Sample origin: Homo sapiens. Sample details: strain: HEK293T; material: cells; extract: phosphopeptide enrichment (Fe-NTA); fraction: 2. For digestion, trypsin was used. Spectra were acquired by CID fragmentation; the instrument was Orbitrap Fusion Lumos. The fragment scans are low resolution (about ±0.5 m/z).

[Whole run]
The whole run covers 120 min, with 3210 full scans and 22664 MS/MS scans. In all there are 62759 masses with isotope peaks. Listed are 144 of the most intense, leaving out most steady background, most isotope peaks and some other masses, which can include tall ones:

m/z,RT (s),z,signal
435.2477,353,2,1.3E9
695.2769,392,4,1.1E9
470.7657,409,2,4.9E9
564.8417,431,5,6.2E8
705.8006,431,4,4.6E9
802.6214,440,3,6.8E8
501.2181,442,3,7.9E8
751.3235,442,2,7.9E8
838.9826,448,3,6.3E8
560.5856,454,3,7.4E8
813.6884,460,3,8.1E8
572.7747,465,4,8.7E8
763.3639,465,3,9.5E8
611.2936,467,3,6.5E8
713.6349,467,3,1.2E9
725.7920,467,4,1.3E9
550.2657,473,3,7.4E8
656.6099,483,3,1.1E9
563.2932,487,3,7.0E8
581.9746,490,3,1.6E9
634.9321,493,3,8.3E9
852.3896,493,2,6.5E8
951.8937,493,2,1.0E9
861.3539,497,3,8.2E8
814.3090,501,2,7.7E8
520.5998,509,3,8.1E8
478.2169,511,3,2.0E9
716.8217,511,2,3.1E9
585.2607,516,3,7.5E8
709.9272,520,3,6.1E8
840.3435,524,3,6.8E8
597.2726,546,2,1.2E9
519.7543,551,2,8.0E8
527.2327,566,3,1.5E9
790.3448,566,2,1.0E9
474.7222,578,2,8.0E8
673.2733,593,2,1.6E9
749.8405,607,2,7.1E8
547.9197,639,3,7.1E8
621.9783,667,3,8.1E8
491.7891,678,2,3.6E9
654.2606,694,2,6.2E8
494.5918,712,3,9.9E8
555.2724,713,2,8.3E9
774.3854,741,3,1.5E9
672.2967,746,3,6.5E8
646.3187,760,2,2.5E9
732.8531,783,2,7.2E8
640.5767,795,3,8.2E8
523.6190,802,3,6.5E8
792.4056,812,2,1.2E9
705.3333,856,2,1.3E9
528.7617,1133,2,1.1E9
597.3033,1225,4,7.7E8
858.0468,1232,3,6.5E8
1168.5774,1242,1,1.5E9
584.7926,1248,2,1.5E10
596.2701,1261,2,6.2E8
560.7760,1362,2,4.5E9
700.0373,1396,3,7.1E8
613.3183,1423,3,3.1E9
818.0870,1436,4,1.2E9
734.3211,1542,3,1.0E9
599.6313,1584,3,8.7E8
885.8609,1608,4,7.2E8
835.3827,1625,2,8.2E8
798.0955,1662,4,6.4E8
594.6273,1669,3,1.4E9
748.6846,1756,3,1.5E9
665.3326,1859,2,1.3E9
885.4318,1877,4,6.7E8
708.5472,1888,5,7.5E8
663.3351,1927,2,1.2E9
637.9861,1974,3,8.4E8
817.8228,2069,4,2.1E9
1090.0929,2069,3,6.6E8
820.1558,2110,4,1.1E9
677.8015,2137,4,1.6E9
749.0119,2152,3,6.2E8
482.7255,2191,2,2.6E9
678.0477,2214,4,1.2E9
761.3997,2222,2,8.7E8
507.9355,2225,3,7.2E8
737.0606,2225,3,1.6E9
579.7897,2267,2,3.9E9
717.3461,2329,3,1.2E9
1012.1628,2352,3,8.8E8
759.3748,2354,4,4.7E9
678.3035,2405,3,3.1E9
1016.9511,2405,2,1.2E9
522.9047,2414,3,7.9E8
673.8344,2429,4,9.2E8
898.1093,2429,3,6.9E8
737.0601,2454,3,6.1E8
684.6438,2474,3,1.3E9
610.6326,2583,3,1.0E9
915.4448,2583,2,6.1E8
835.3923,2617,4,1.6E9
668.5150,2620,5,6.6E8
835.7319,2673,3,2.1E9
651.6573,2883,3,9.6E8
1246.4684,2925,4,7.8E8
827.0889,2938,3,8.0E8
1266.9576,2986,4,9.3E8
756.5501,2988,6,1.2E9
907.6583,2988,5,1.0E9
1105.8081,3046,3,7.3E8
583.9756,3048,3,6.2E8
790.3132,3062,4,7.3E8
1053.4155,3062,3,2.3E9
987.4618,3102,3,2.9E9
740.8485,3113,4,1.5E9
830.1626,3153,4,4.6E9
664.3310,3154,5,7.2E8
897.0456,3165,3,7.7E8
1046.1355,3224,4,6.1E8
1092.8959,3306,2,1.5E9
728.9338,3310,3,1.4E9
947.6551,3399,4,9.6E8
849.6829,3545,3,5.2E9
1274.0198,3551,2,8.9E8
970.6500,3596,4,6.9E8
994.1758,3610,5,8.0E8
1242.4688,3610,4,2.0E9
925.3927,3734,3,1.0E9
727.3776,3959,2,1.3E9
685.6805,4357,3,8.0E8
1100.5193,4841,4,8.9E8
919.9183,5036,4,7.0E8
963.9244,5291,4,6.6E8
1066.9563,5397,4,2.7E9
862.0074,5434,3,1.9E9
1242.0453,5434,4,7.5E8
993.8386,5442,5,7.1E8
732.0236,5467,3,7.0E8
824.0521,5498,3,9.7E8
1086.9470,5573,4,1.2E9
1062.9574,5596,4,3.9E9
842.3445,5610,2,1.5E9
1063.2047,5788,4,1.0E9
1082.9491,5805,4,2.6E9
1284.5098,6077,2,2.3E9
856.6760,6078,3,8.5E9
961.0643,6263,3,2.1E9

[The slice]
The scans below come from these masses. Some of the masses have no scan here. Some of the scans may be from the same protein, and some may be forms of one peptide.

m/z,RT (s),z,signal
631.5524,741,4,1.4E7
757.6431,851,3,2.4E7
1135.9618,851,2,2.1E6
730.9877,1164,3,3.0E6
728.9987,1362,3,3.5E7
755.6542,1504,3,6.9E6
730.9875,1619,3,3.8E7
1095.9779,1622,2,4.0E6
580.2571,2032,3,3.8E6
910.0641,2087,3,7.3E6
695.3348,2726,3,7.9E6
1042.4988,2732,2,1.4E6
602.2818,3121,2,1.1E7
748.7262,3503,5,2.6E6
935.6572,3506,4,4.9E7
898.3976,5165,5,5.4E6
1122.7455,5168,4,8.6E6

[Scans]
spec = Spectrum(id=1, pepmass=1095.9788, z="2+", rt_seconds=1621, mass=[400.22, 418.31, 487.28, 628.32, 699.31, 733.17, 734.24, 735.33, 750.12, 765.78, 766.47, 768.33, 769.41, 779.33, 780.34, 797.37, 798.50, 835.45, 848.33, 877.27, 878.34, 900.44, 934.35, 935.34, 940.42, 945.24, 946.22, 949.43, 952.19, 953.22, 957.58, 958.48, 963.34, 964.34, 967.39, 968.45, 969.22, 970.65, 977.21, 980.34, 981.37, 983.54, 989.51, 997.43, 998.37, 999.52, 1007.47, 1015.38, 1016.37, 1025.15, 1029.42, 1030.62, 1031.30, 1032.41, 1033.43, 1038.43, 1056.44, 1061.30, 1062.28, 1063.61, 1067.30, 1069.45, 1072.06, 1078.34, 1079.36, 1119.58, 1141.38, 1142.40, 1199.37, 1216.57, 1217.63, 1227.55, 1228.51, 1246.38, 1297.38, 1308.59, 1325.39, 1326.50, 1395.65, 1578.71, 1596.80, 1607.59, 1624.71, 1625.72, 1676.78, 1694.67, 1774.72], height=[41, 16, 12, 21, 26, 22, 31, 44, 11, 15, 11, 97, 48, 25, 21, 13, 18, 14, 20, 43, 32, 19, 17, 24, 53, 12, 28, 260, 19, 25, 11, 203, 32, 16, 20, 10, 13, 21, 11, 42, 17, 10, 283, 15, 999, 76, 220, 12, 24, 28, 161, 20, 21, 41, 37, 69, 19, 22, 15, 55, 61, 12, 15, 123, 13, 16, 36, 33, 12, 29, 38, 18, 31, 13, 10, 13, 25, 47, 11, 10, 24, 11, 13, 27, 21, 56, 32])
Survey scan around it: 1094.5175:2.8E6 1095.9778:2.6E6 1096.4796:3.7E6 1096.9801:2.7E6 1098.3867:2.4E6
Top hit: (+229.16)-STPLAS(+79.97)PSPS(+79.97)PGRS(+79.97)PQR
Match confidence: low
Lower-ranked matches: (+229.16)-STPLAS(+79.97)PS(+79.97)PSPGRS(+79.97)PQR (very low); (+229.16)-STPLAS(+79.97)PS(+79.97)PS(+79.97)PGRSPQR (very low)
Peak labels for the leading candidate:
  877.27 y7
  1141.38 y9
  1228.51 y10
  1325.39 y11
  1676.78 y14
  628.32 b4
  699.31 b5
  963.34 b7
  779.33 y7-H3PO4
  946.22 y8-H3PO4
  1227.55 y11-H3PO4
  733.17 y13-H3PO4 2+
  1578.71 y14-H3PO4
  768.33 b6-H3PO4
  1032.41 b8-H2O
  1216.57 b10-H3PO4
  1774.72 b14-NH3
  935.34 a7
  769.41 b6-H3PO4 iso1
  964.34 b7 iso1

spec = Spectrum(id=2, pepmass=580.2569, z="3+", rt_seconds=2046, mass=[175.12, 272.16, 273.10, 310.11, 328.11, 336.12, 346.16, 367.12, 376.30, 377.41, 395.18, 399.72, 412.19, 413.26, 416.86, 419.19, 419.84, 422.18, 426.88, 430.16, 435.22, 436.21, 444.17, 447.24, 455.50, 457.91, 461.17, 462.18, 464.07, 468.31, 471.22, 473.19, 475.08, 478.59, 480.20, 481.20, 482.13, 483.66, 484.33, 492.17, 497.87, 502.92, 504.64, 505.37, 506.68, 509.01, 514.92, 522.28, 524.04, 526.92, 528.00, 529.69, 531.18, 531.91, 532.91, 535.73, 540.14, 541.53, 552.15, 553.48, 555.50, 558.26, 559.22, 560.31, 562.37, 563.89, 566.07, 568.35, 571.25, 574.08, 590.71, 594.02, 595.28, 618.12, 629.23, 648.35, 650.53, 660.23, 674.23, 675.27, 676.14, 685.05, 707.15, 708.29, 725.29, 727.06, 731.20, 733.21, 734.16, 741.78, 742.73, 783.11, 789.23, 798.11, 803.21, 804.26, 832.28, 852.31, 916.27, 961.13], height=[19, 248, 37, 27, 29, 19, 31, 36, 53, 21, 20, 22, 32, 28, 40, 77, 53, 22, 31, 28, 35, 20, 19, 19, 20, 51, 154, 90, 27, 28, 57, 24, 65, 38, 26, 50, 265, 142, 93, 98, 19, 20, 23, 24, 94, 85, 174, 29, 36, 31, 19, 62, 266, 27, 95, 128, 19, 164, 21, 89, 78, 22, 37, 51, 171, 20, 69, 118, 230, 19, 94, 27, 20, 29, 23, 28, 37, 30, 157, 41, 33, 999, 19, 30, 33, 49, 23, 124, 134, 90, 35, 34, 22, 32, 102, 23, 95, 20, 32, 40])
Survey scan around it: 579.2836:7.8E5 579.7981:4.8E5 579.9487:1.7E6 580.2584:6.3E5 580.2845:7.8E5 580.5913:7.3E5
Top hit: (+229.16)-TAS(+79.97)LTSAAS(+79.97)VDGNR
Match confidence: low
Lower-ranked matches: (+229.16)-TAS(+79.97)LTS(+79.97)AASVDGNR (very low); (+229.16)-T(+79.97)ASLTSAAS(+79.97)VDGNR (very low); (+229.16)-TASLT(+79.97)SAAS(+79.97)VDGNR (very low)
Peak labels for the leading candidate:
  346.16 y3
  461.17 y4
  560.31 y5
  506.68 b8 2+
  272.16 y2-NH3
  629.23 y6-H3PO4
  541.53 b9-H3PO4 2+
  734.16 b13-H3PO4 2+
  590.71 b10-H3PO4 2+ or b9 2+

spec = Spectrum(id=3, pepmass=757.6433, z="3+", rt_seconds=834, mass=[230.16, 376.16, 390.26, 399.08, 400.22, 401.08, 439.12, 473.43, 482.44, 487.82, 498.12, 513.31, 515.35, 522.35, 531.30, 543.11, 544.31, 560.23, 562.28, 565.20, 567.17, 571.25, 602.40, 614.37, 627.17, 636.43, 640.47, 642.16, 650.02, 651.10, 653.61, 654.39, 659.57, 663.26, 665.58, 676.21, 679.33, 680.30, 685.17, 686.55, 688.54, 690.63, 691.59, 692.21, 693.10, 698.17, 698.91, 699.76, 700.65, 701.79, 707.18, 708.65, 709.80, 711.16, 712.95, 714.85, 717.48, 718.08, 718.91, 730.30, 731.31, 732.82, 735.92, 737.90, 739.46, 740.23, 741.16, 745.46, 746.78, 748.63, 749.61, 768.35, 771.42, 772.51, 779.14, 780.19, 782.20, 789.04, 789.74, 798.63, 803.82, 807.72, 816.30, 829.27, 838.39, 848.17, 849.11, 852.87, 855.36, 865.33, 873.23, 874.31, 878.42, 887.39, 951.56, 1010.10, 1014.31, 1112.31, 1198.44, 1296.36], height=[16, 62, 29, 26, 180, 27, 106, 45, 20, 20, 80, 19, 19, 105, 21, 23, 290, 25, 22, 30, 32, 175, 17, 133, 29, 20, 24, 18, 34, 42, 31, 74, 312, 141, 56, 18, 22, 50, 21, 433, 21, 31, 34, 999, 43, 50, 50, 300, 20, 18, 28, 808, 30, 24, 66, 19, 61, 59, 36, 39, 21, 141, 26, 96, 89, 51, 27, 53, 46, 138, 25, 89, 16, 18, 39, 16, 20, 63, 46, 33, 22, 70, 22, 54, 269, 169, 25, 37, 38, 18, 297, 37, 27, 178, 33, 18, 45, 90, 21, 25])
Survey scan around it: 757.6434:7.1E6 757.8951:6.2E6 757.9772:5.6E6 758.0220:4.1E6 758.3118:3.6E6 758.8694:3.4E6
Top hit: (+229.16)-ST(+79.97)PLASPS(+79.97)PS(+79.97)PGRS(+79.97)PQR
Match confidence: very low
Lower-ranked matches: (+229.16)-S(+79.97)TPLASPS(+79.97)PS(+79.97)PGRS(+79.97)PQR (very low); (+229.16)-ST(+79.97)PLAS(+79.97)PS(+79.97)PSPGRS(+79.97)PQR (very low); (+229.16)-ST(+79.97)PLAS(+79.97)PSPS(+79.97)PGRS(+79.97)PQR (very low)
Peak labels for the leading candidate:
  400.22 y3
  439.12 y7 2+
  571.25 y9 2+
  498.12 b2
  708.65 b4
  614.37 b9 2+
  852.87 b13 2+
  768.35 b6-H3PO4
  1112.31 b8-H2O
  803.82 b13-H3PO4 2+
  838.39 y15-H3PO4 2+ or a6
  887.39 y15 2+ or b14-H3PO4 2+
  401.08 y3 iso1
  709.80 b4 iso1

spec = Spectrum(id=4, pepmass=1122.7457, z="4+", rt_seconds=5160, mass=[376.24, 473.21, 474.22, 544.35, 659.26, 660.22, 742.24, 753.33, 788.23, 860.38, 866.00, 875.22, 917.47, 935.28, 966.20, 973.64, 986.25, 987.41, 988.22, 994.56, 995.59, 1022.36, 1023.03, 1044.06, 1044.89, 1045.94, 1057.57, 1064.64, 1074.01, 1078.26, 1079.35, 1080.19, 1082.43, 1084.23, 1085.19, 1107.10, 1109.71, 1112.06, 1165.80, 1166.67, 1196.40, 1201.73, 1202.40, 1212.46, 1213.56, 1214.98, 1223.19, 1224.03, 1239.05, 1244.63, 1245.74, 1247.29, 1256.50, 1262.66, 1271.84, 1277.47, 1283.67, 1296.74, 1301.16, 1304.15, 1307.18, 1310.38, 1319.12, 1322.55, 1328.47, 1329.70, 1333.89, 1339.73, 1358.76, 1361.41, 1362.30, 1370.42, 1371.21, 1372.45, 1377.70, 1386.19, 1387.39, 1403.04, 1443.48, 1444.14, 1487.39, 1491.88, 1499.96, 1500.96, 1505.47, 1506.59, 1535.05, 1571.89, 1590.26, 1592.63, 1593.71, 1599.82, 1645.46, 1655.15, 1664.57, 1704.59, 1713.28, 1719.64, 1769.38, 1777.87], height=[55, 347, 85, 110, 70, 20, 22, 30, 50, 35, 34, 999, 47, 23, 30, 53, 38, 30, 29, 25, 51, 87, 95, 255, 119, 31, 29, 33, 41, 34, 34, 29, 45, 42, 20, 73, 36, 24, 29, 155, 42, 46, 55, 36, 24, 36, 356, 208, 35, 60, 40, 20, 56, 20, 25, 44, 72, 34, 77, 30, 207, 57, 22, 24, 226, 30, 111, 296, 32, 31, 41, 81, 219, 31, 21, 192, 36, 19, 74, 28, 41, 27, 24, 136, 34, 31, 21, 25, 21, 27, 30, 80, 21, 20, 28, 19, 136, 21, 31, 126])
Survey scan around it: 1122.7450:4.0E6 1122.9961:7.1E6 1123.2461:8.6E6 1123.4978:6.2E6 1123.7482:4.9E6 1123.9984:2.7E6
Top hit: (+229.16)-QQLEEEEENFSRPQIDENPLDDNS(+79.97)EEEM(+15.99)EDAPK(+229.16)
Match confidence: very high
Peak labels:
  376.24 y1
  473.21 y2
  544.35 y3
  659.26 y4
  1064.64 y7
  1322.55 y9
  1022.36 y15 2+
  1370.42 y21 2+
  1244.63 b8
  1358.76 b9
  1592.63 b11
  875.22 b12 2+
  1044.06 b15 2+
  1223.19 b18 2+
  1271.84 b19 2+
  1328.47 b20 2+
  474.22 y2 iso1
  660.22 y4 iso1
  1245.74 b8 iso1
  1593.71 b11 iso1

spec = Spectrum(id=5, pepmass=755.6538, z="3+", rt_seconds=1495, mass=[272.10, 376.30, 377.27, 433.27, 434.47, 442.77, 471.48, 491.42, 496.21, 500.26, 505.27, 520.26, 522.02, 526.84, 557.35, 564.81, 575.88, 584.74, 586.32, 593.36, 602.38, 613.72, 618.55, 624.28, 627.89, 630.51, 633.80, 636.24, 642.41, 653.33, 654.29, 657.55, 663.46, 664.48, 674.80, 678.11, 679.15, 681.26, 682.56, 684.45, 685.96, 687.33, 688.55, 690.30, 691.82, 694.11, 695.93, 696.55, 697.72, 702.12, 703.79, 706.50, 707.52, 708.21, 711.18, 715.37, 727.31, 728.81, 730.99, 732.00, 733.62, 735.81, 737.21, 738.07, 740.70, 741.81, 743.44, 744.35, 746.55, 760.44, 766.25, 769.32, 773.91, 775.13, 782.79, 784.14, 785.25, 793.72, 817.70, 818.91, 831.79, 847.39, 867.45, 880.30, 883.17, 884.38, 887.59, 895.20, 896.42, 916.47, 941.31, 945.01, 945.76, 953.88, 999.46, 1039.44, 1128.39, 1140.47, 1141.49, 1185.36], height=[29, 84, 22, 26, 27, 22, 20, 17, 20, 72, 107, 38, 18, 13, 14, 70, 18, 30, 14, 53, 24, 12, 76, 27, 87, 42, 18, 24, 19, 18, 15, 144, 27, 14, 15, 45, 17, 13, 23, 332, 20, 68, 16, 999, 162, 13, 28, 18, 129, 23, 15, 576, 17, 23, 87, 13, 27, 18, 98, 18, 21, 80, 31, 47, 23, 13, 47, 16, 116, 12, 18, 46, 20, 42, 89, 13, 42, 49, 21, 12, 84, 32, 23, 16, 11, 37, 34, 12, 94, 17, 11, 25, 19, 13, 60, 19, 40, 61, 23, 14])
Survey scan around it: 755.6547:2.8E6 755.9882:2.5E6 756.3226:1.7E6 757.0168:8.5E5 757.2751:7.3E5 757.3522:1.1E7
Top hit: (+229.16)-EHQEMDEGS(+79.97)QS(+79.97)LEK(+229.16)
Match confidence: very high
Peak labels:
  376.30 y1
  505.27 y2
  618.55 y3
  496.21 b2
  624.28 b3
  884.38 b5
  999.46 b6
  1128.39 b7
  564.81 b7 2+
  593.36 b8 2+
  687.33 y4-H3PO4
  520.26 y7-H3PO4 2+
  867.45 b5-NH3
  627.89 b9-H3PO4 2+
  831.79 b12-H3PO4 2+
  896.42 b13-H3PO4 2+ or y5-NH3

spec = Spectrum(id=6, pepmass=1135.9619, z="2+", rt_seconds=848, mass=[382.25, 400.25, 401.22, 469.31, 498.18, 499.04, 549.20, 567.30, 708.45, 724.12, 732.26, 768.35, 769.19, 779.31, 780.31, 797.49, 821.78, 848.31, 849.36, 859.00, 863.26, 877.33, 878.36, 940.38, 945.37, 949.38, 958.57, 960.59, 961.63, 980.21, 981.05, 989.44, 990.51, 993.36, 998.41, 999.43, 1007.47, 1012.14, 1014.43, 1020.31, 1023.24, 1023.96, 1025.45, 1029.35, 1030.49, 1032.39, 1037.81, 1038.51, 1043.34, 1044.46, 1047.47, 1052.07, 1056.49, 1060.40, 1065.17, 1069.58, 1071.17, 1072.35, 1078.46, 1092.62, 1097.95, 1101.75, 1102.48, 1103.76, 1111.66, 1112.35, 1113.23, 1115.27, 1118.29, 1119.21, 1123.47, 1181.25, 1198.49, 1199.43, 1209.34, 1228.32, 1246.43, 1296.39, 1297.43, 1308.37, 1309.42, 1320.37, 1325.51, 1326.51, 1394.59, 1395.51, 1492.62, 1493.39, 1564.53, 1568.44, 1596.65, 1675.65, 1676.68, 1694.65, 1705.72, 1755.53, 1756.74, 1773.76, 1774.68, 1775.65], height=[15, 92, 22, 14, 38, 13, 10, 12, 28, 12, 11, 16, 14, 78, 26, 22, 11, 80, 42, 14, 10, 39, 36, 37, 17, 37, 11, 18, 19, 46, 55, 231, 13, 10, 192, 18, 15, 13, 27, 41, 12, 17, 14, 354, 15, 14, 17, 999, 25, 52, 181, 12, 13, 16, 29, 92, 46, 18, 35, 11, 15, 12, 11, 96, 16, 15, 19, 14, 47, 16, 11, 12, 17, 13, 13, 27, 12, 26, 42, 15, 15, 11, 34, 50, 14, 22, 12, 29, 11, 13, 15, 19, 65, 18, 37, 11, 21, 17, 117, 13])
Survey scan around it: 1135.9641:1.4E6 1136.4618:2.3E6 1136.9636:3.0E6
Top hit: (+229.16)-ST(+79.97)PLAS(+79.97)PSPS(+79.97)PGRS(+79.97)PQR
Match confidence: very low
Lower-ranked matches: (+229.16)-ST(+79.97)PLAS(+79.97)PS(+79.97)PSPGRS(+79.97)PQR (very low); (+229.16)-S(+79.97)TPLAS(+79.97)PSPS(+79.97)PGRS(+79.97)PQR (very low); (+229.16)-S(+79.97)TPLAS(+79.97)PS(+79.97)PSPGRS(+79.97)PQR (very low)
Peak labels for the leading candidate:
  780.31 y6
  877.33 y7
  1044.46 y8
  1325.51 y11
  498.18 b2
  708.45 b4
  1756.74 y15-NH3
  848.31 b6-H3PO4
  945.37 b7-H3PO4
  1296.39 b10-H3PO4
  1773.76 b14-H3PO4
  400.25 y3 or b2-H3PO4
  499.04 b2 iso1
  849.36 b6-H3PO4 iso1

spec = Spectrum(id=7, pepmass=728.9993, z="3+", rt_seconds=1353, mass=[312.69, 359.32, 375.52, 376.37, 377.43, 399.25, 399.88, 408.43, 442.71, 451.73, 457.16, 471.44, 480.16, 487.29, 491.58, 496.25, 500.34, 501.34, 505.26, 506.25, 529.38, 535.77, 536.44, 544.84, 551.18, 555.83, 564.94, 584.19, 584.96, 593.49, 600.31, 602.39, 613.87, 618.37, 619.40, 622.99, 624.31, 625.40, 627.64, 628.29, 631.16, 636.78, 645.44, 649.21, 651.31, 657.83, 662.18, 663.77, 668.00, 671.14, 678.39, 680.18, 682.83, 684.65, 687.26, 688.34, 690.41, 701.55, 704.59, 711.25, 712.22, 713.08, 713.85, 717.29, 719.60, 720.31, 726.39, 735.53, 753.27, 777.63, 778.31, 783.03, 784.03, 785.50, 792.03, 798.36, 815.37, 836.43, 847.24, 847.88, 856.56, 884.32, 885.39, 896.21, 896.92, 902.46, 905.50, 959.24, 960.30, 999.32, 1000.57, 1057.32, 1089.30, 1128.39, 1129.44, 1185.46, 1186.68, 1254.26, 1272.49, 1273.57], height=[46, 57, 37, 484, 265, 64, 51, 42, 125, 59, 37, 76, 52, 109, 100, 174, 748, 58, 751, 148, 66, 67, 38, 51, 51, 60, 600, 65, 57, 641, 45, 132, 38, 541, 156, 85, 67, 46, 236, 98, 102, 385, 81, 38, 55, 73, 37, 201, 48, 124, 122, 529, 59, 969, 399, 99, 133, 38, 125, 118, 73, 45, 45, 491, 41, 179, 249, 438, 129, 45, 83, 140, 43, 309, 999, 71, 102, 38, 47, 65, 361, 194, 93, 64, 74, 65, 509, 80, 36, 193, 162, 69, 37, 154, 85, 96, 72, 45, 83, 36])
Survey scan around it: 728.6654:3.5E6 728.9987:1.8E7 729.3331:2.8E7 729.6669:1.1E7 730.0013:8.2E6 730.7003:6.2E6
Relative to scan 5, the neutral mass is about 79.96 Da lighter. The peaks in common include scan 5's b5, b6, b7, b7 2+, b8 2+, y1, y2 and y3.
Top hit: (+229.16)-EHQEMDEGSQS(+79.97)LEK(+229.16)
Match confidence: very high
Peak labels:
  376.37 y1
  505.26 y2
  618.37 y3
  785.50 y4
  529.38 y7 2+
  651.31 y9 2+
  717.29 y10 2+
  496.25 b2
  624.31 b3
  753.27 b4
  884.32 b5
  442.71 b5 2+
  999.32 b6
  500.34 b6 2+
  1128.39 b7
  564.94 b7 2+
  1185.46 b8
  593.49 b8 2+
  1272.49 b9
  636.78 b9 2+
  905.50 b13 2+
  487.29 y2-H2O
  687.26 y4-H3PO4
  815.37 y5-H3PO4
  902.46 y6-H3PO4
  451.73 y6-H3PO4 2+
  544.84 y8-H3PO4 2+
  602.39 y9-H3PO4 2+
  668.00 y10-H3PO4 2+
  735.53 b11-H3PO4 2+
  792.03 b12-H3PO4 2+
  856.56 b13-H3PO4 2+
  506.25 y2 iso1
  619.40 y3 iso1
  688.34 y4-H3PO4 iso1
  885.39 b5 iso1
  1129.44 b7 iso1
  1273.57 b9 iso1

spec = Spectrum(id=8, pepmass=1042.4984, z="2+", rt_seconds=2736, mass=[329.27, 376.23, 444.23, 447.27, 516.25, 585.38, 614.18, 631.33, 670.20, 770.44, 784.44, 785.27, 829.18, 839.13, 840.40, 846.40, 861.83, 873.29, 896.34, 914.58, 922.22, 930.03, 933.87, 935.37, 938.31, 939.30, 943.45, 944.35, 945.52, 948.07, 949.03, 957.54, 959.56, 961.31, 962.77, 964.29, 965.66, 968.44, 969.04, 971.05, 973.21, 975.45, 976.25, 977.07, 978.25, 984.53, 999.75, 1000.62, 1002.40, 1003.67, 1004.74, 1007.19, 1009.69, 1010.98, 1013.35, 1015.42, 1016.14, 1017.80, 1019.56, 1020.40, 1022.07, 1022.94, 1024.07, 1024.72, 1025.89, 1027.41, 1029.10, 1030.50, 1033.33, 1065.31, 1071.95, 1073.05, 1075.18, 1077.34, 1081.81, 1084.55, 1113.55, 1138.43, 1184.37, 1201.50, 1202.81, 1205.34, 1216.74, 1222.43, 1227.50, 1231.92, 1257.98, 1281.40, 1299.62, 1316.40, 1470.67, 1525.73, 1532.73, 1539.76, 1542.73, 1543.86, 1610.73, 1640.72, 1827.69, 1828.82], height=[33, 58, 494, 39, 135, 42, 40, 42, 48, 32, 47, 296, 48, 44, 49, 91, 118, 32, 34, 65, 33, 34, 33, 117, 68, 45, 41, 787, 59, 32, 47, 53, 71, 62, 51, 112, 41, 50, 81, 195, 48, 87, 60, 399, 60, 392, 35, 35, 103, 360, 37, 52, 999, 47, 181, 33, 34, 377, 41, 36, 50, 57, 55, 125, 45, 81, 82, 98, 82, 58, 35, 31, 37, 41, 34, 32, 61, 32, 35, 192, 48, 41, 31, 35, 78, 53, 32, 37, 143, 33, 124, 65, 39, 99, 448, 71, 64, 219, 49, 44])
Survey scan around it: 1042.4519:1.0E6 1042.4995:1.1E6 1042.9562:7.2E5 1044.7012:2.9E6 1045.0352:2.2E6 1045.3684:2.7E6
Top hit: (+229.16)-VDPEDTNLNQDS(+79.97)AK(+229.16)
Match confidence: very high
Peak labels:
  376.23 y1
  447.27 y2
  1084.55 y7
  1299.62 y9
  1640.72 y12
  329.27 b1
  444.23 b2
  670.20 b4
  785.27 b5
  1113.55 b8
  1227.50 b9
  1470.67 b11
  516.25 y3-H3PO4
  631.33 y4-H3PO4
  840.40 y5-NH3
  873.29 y6-H3PO4
  1201.50 y9-H3PO4
  1525.73 y11-H2O
  1542.73 y12-H3PO4
  1539.76 b12-H3PO4
  1610.73 b13-H3PO4
  1033.33 prec-H2O 2+
  1543.86 y12-H3PO4 iso1

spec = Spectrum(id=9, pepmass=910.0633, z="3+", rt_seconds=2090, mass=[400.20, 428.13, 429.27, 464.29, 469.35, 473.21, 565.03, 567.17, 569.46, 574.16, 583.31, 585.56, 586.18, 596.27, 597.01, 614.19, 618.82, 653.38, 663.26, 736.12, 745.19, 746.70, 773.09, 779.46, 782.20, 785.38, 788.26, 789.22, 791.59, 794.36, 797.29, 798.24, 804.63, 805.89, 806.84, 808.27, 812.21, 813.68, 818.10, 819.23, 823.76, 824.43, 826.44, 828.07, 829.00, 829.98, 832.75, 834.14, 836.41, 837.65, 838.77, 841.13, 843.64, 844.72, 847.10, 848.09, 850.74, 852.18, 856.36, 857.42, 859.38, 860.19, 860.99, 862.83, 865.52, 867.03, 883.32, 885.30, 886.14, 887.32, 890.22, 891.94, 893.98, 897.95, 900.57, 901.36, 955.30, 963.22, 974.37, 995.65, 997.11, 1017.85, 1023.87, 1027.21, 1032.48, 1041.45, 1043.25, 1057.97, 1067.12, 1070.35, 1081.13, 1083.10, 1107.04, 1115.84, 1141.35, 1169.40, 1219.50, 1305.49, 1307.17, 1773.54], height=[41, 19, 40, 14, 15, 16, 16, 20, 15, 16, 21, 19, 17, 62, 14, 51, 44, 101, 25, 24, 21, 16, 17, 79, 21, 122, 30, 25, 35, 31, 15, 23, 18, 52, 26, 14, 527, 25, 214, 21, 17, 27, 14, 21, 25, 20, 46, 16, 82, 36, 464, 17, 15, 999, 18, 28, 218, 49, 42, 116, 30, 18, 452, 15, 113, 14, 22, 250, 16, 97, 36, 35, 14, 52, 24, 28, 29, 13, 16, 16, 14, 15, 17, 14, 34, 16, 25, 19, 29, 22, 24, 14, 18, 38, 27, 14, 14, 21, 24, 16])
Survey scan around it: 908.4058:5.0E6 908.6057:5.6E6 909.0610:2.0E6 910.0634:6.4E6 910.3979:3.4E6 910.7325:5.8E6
Top hit: (+229.16)-STLRST(+79.97)PLAS(+79.97)PSPS(+79.97)PGRS(+79.97)PQR
Match confidence: very low
Lower-ranked matches: (+229.16)-STLRST(+79.97)PLAS(+79.97)PS(+79.97)PSPGRS(+79.97)PQR (very low); (+229.16)-S(+79.97)TLRSTPLAS(+79.97)PSPS(+79.97)PGRS(+79.97)PQR (very low); (+229.16)-S(+79.97)TLRSTPLAS(+79.97)PS(+79.97)PSPGRS(+79.97)PQR (very low)
Peak labels for the leading candidate:
  1141.35 y9
  663.26 y11 2+
  782.20 y13 2+
  838.77 y14 2+
  887.32 y15 2+
  955.30 b6
  583.31 b8 2+
  618.82 b9 2+
  779.46 y7-H3PO4
  859.38 y7-H2O
  614.19 y11-H3PO4 2+
  857.42 b6-H3PO4
  429.27 b6-H3PO4 2+
  653.38 b10-H3PO4 2+
  785.38 b12-H2O 2+
  1032.48 b17-H3PO4 2+
  860.19 y7-H2O iso1

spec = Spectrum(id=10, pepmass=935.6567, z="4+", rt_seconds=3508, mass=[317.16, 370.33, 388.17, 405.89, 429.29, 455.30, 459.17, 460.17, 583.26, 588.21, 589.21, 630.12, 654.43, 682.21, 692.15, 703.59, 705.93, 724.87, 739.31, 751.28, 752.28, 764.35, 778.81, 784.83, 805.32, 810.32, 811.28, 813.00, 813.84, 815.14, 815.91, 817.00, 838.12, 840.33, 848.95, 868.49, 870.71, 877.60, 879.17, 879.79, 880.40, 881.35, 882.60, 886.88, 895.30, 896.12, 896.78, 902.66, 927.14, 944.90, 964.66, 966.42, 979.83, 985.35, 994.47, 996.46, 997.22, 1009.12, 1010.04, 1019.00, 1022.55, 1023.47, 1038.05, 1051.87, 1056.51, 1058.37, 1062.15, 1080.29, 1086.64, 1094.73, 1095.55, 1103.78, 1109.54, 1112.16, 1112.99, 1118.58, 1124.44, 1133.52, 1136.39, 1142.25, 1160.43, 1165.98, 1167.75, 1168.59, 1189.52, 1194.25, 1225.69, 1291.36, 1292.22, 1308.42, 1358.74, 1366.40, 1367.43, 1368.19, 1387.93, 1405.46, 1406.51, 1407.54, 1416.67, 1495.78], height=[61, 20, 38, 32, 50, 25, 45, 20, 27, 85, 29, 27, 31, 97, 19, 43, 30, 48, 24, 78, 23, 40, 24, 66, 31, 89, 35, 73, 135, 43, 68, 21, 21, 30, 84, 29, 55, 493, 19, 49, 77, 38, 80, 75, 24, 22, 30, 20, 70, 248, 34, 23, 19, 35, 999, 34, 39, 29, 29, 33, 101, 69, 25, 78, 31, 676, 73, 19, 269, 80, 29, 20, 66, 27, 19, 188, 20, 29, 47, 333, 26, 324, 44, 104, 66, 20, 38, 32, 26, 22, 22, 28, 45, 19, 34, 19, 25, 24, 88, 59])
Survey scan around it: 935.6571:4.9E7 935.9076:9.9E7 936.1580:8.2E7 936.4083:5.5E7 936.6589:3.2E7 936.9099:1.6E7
Top hit: (+229.16)-QAPGVGAVGGGS(+79.97)PEREEVGAGYNS(+79.97)EDEYEAAAAR
Match confidence: high
Lower-ranked matches: (+229.16)-QAPGVGAVGGGS(+79.97)PEREEVGAGY(+79.97)NSEDEYEAAAAR (very low)
Peak labels for the leading candidate:
  317.16 y3
  388.17 y4
  459.17 y5
  588.21 y6
  751.28 y7
  880.40 y8
  1124.44 y10
  1291.36 y11
  1405.46 y12
  848.95 y15 2+
  429.29 b2
  583.26 b4
  682.21 b5
  739.31 b6
  810.32 b7
  966.42 b9
  994.47 b18 2+
  1022.55 b19 2+
  1058.37 b20 2+
  1086.64 b21 2+
  895.30 b17-H3PO4 2+
  1009.12 b20-H3PO4 2+
  877.60 y16 2+ or y17-H3PO4 2+
  589.21 y6 iso1
  752.28 y7 iso1
  811.28 b7 iso1
  881.35 y8 iso1
  1292.22 y11 iso1

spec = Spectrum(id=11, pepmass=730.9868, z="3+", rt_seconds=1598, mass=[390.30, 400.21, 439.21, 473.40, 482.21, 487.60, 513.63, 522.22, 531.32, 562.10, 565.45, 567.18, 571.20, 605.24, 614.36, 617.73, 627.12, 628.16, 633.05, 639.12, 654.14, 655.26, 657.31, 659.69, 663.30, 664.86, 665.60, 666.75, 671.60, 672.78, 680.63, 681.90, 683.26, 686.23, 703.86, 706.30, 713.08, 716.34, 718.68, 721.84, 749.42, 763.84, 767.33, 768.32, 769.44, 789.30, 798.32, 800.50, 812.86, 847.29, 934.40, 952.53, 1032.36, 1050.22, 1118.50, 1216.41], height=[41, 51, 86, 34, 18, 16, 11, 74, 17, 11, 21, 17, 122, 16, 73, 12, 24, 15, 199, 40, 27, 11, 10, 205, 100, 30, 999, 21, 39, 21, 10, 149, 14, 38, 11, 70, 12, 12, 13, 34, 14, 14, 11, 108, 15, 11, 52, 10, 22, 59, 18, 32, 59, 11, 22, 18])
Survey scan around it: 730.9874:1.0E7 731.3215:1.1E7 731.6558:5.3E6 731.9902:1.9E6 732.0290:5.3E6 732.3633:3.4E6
Top hit: (+229.16)-ST(+79.97)PLASPSPS(+79.97)PGRS(+79.97)PQR
Match confidence: low
Lower-ranked matches: (+229.16)-STPLAS(+79.97)PSPS(+79.97)PGRS(+79.97)PQR (very low); (+229.16)-S(+79.97)TPLASPSPS(+79.97)PGRS(+79.97)PQR (very low)
Peak labels for the leading candidate:
  571.20 y9 2+
  663.30 y11 2+
  812.86 b13 2+
  522.22 y9-H3PO4 2+
  614.36 y11-H3PO4 2+
  798.32 y15-H3PO4 2+
  768.32 b6-H3PO4
  952.53 b8-H3PO4
  439.21 y7 2+ or y12-H3PO4 3+
  769.44 b6-H3PO4 iso1

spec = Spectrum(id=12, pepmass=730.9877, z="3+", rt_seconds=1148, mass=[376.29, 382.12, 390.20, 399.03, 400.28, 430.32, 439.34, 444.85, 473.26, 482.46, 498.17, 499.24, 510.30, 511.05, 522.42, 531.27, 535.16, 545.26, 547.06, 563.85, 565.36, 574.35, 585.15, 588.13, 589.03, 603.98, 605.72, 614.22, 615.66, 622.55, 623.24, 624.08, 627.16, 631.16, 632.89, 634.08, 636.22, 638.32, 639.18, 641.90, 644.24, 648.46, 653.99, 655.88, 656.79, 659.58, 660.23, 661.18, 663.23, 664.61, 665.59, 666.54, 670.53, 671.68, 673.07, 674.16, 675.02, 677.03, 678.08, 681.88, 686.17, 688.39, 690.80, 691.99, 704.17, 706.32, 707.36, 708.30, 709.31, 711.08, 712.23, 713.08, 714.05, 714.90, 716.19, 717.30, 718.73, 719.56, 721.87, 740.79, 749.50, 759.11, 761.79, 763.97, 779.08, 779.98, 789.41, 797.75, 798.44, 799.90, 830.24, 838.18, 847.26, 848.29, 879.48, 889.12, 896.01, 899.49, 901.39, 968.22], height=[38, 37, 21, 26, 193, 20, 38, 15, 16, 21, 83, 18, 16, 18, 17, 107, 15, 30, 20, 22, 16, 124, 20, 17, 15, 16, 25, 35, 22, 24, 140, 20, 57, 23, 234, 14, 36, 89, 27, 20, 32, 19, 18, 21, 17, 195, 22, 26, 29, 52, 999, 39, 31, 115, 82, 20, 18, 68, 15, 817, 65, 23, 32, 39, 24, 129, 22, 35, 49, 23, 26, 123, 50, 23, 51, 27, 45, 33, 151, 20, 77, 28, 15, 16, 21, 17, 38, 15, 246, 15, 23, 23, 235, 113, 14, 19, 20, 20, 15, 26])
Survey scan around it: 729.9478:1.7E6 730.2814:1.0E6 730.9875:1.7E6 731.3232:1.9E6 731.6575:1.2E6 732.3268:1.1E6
Top hit: (+229.16)-ST(+79.97)PLAS(+79.97)PSPSPGRS(+79.97)PQR
Match confidence: low
Lower-ranked matches: (+229.16)-S(+79.97)TPLAS(+79.97)PSPSPGRS(+79.97)PQR (very low); (+229.16)-ST(+79.97)PLAS(+79.97)PSPS(+79.97)PGRSPQR (very low)
Peak labels for the leading candidate:
  400.28 y3
  531.27 y9 2+
  623.24 y11 2+
  498.17 b2
  708.30 b4
  574.35 y11-H3PO4 2+
  798.44 y15-H3PO4 2+
  706.32 b11 2+ or y5-NH3
  847.26 y15 2+ or b14-H3PO4 2+
  499.24 b2 iso1

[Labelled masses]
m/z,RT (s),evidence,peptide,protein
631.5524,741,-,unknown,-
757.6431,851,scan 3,(+229.16)-ST(+79.97)PLASPS(+79.97)PS(+79.97)PGRS(+79.97)PQR (only a guess),"AHCTF1, if the peptide is right"
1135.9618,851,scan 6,(+229.16)-ST(+79.97)PLAS(+79.97)PSPS(+79.97)PGRS(+79.97)PQR (only a guess),"AHCTF1, if the peptide is right"
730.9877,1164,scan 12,(+229.16)-ST(+79.97)PLAS(+79.97)PSPSPGRS(+79.97)PQR (site uncertain),AHCTF1
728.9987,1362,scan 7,(+229.16)-EHQEMDEGSQS(+79.97)LEK(+229.16),AHCTF1
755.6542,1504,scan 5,(+229.16)-EHQEMDEGS(+79.97)QS(+79.97)LEK(+229.16),AHCTF1
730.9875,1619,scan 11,(+229.16)-ST(+79.97)PLASPSPS(+79.97)PGRS(+79.97)PQR (site uncertain),AHCTF1
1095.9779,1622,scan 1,(+229.16)-STPLAS(+79.97)PSPS(+79.97)PGRS(+79.97)PQR (site uncertain),AHCTF1
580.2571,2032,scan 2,(+229.16)-TAS(+79.97)LTSAAS(+79.97)VDGNR (site uncertain),NDRG2
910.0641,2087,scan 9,(+229.16)-STLRST(+79.97)PLAS(+79.97)PSPS(+79.97)PGRS(+79.97)PQR (only a guess),"AHCTF1, if the peptide is right"
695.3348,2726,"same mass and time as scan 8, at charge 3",(+229.16)-VDPEDTNLNQDS(+79.97)AK(+229.16),DNAJC21
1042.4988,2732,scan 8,(+229.16)-VDPEDTNLNQDS(+79.97)AK(+229.16),DNAJC21
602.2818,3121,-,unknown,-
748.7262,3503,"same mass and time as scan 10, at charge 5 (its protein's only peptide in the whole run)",(+229.16)-QAPGVGAVGGGS(+79.97)PEREEVGAGYNS(+79.97)EDEYEAAAAR (site uncertain),OTUD5 (rests on one peptide)
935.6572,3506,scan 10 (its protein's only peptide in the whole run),(+229.16)-QAPGVGAVGGGS(+79.97)PEREEVGAGYNS(+79.97)EDEYEAAAAR (site uncertain),OTUD5 (rests on one peptide)
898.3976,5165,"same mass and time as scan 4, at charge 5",(+229.16)-QQLEEEEENFSRPQIDENPLDDNS(+79.97)EEEM(+15.99)EDAPK(+229.16),DNAJC21
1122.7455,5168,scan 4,(+229.16)-QQLEEEEENFSRPQIDENPLDDNS(+79.97)EEEM(+15.99)EDAPK(+229.16),DNAJC21

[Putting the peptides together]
- Scans 1, 5, 7, 11 and 12: 2 peptides of Protein ELYS (AHCTF1, Q8WYP5). These scans cover residues 1209-1225 and 1287-1300 of its 2266 residues. Scans 3, 6 and 9 may belong here too.
- Scans 4 and 8: 2 peptides of DnaJ homolog subfamily C member 21 (DNAJC21, Q5F1R6). These scans cover residues 347-379 and 412-425 of its 531 residues.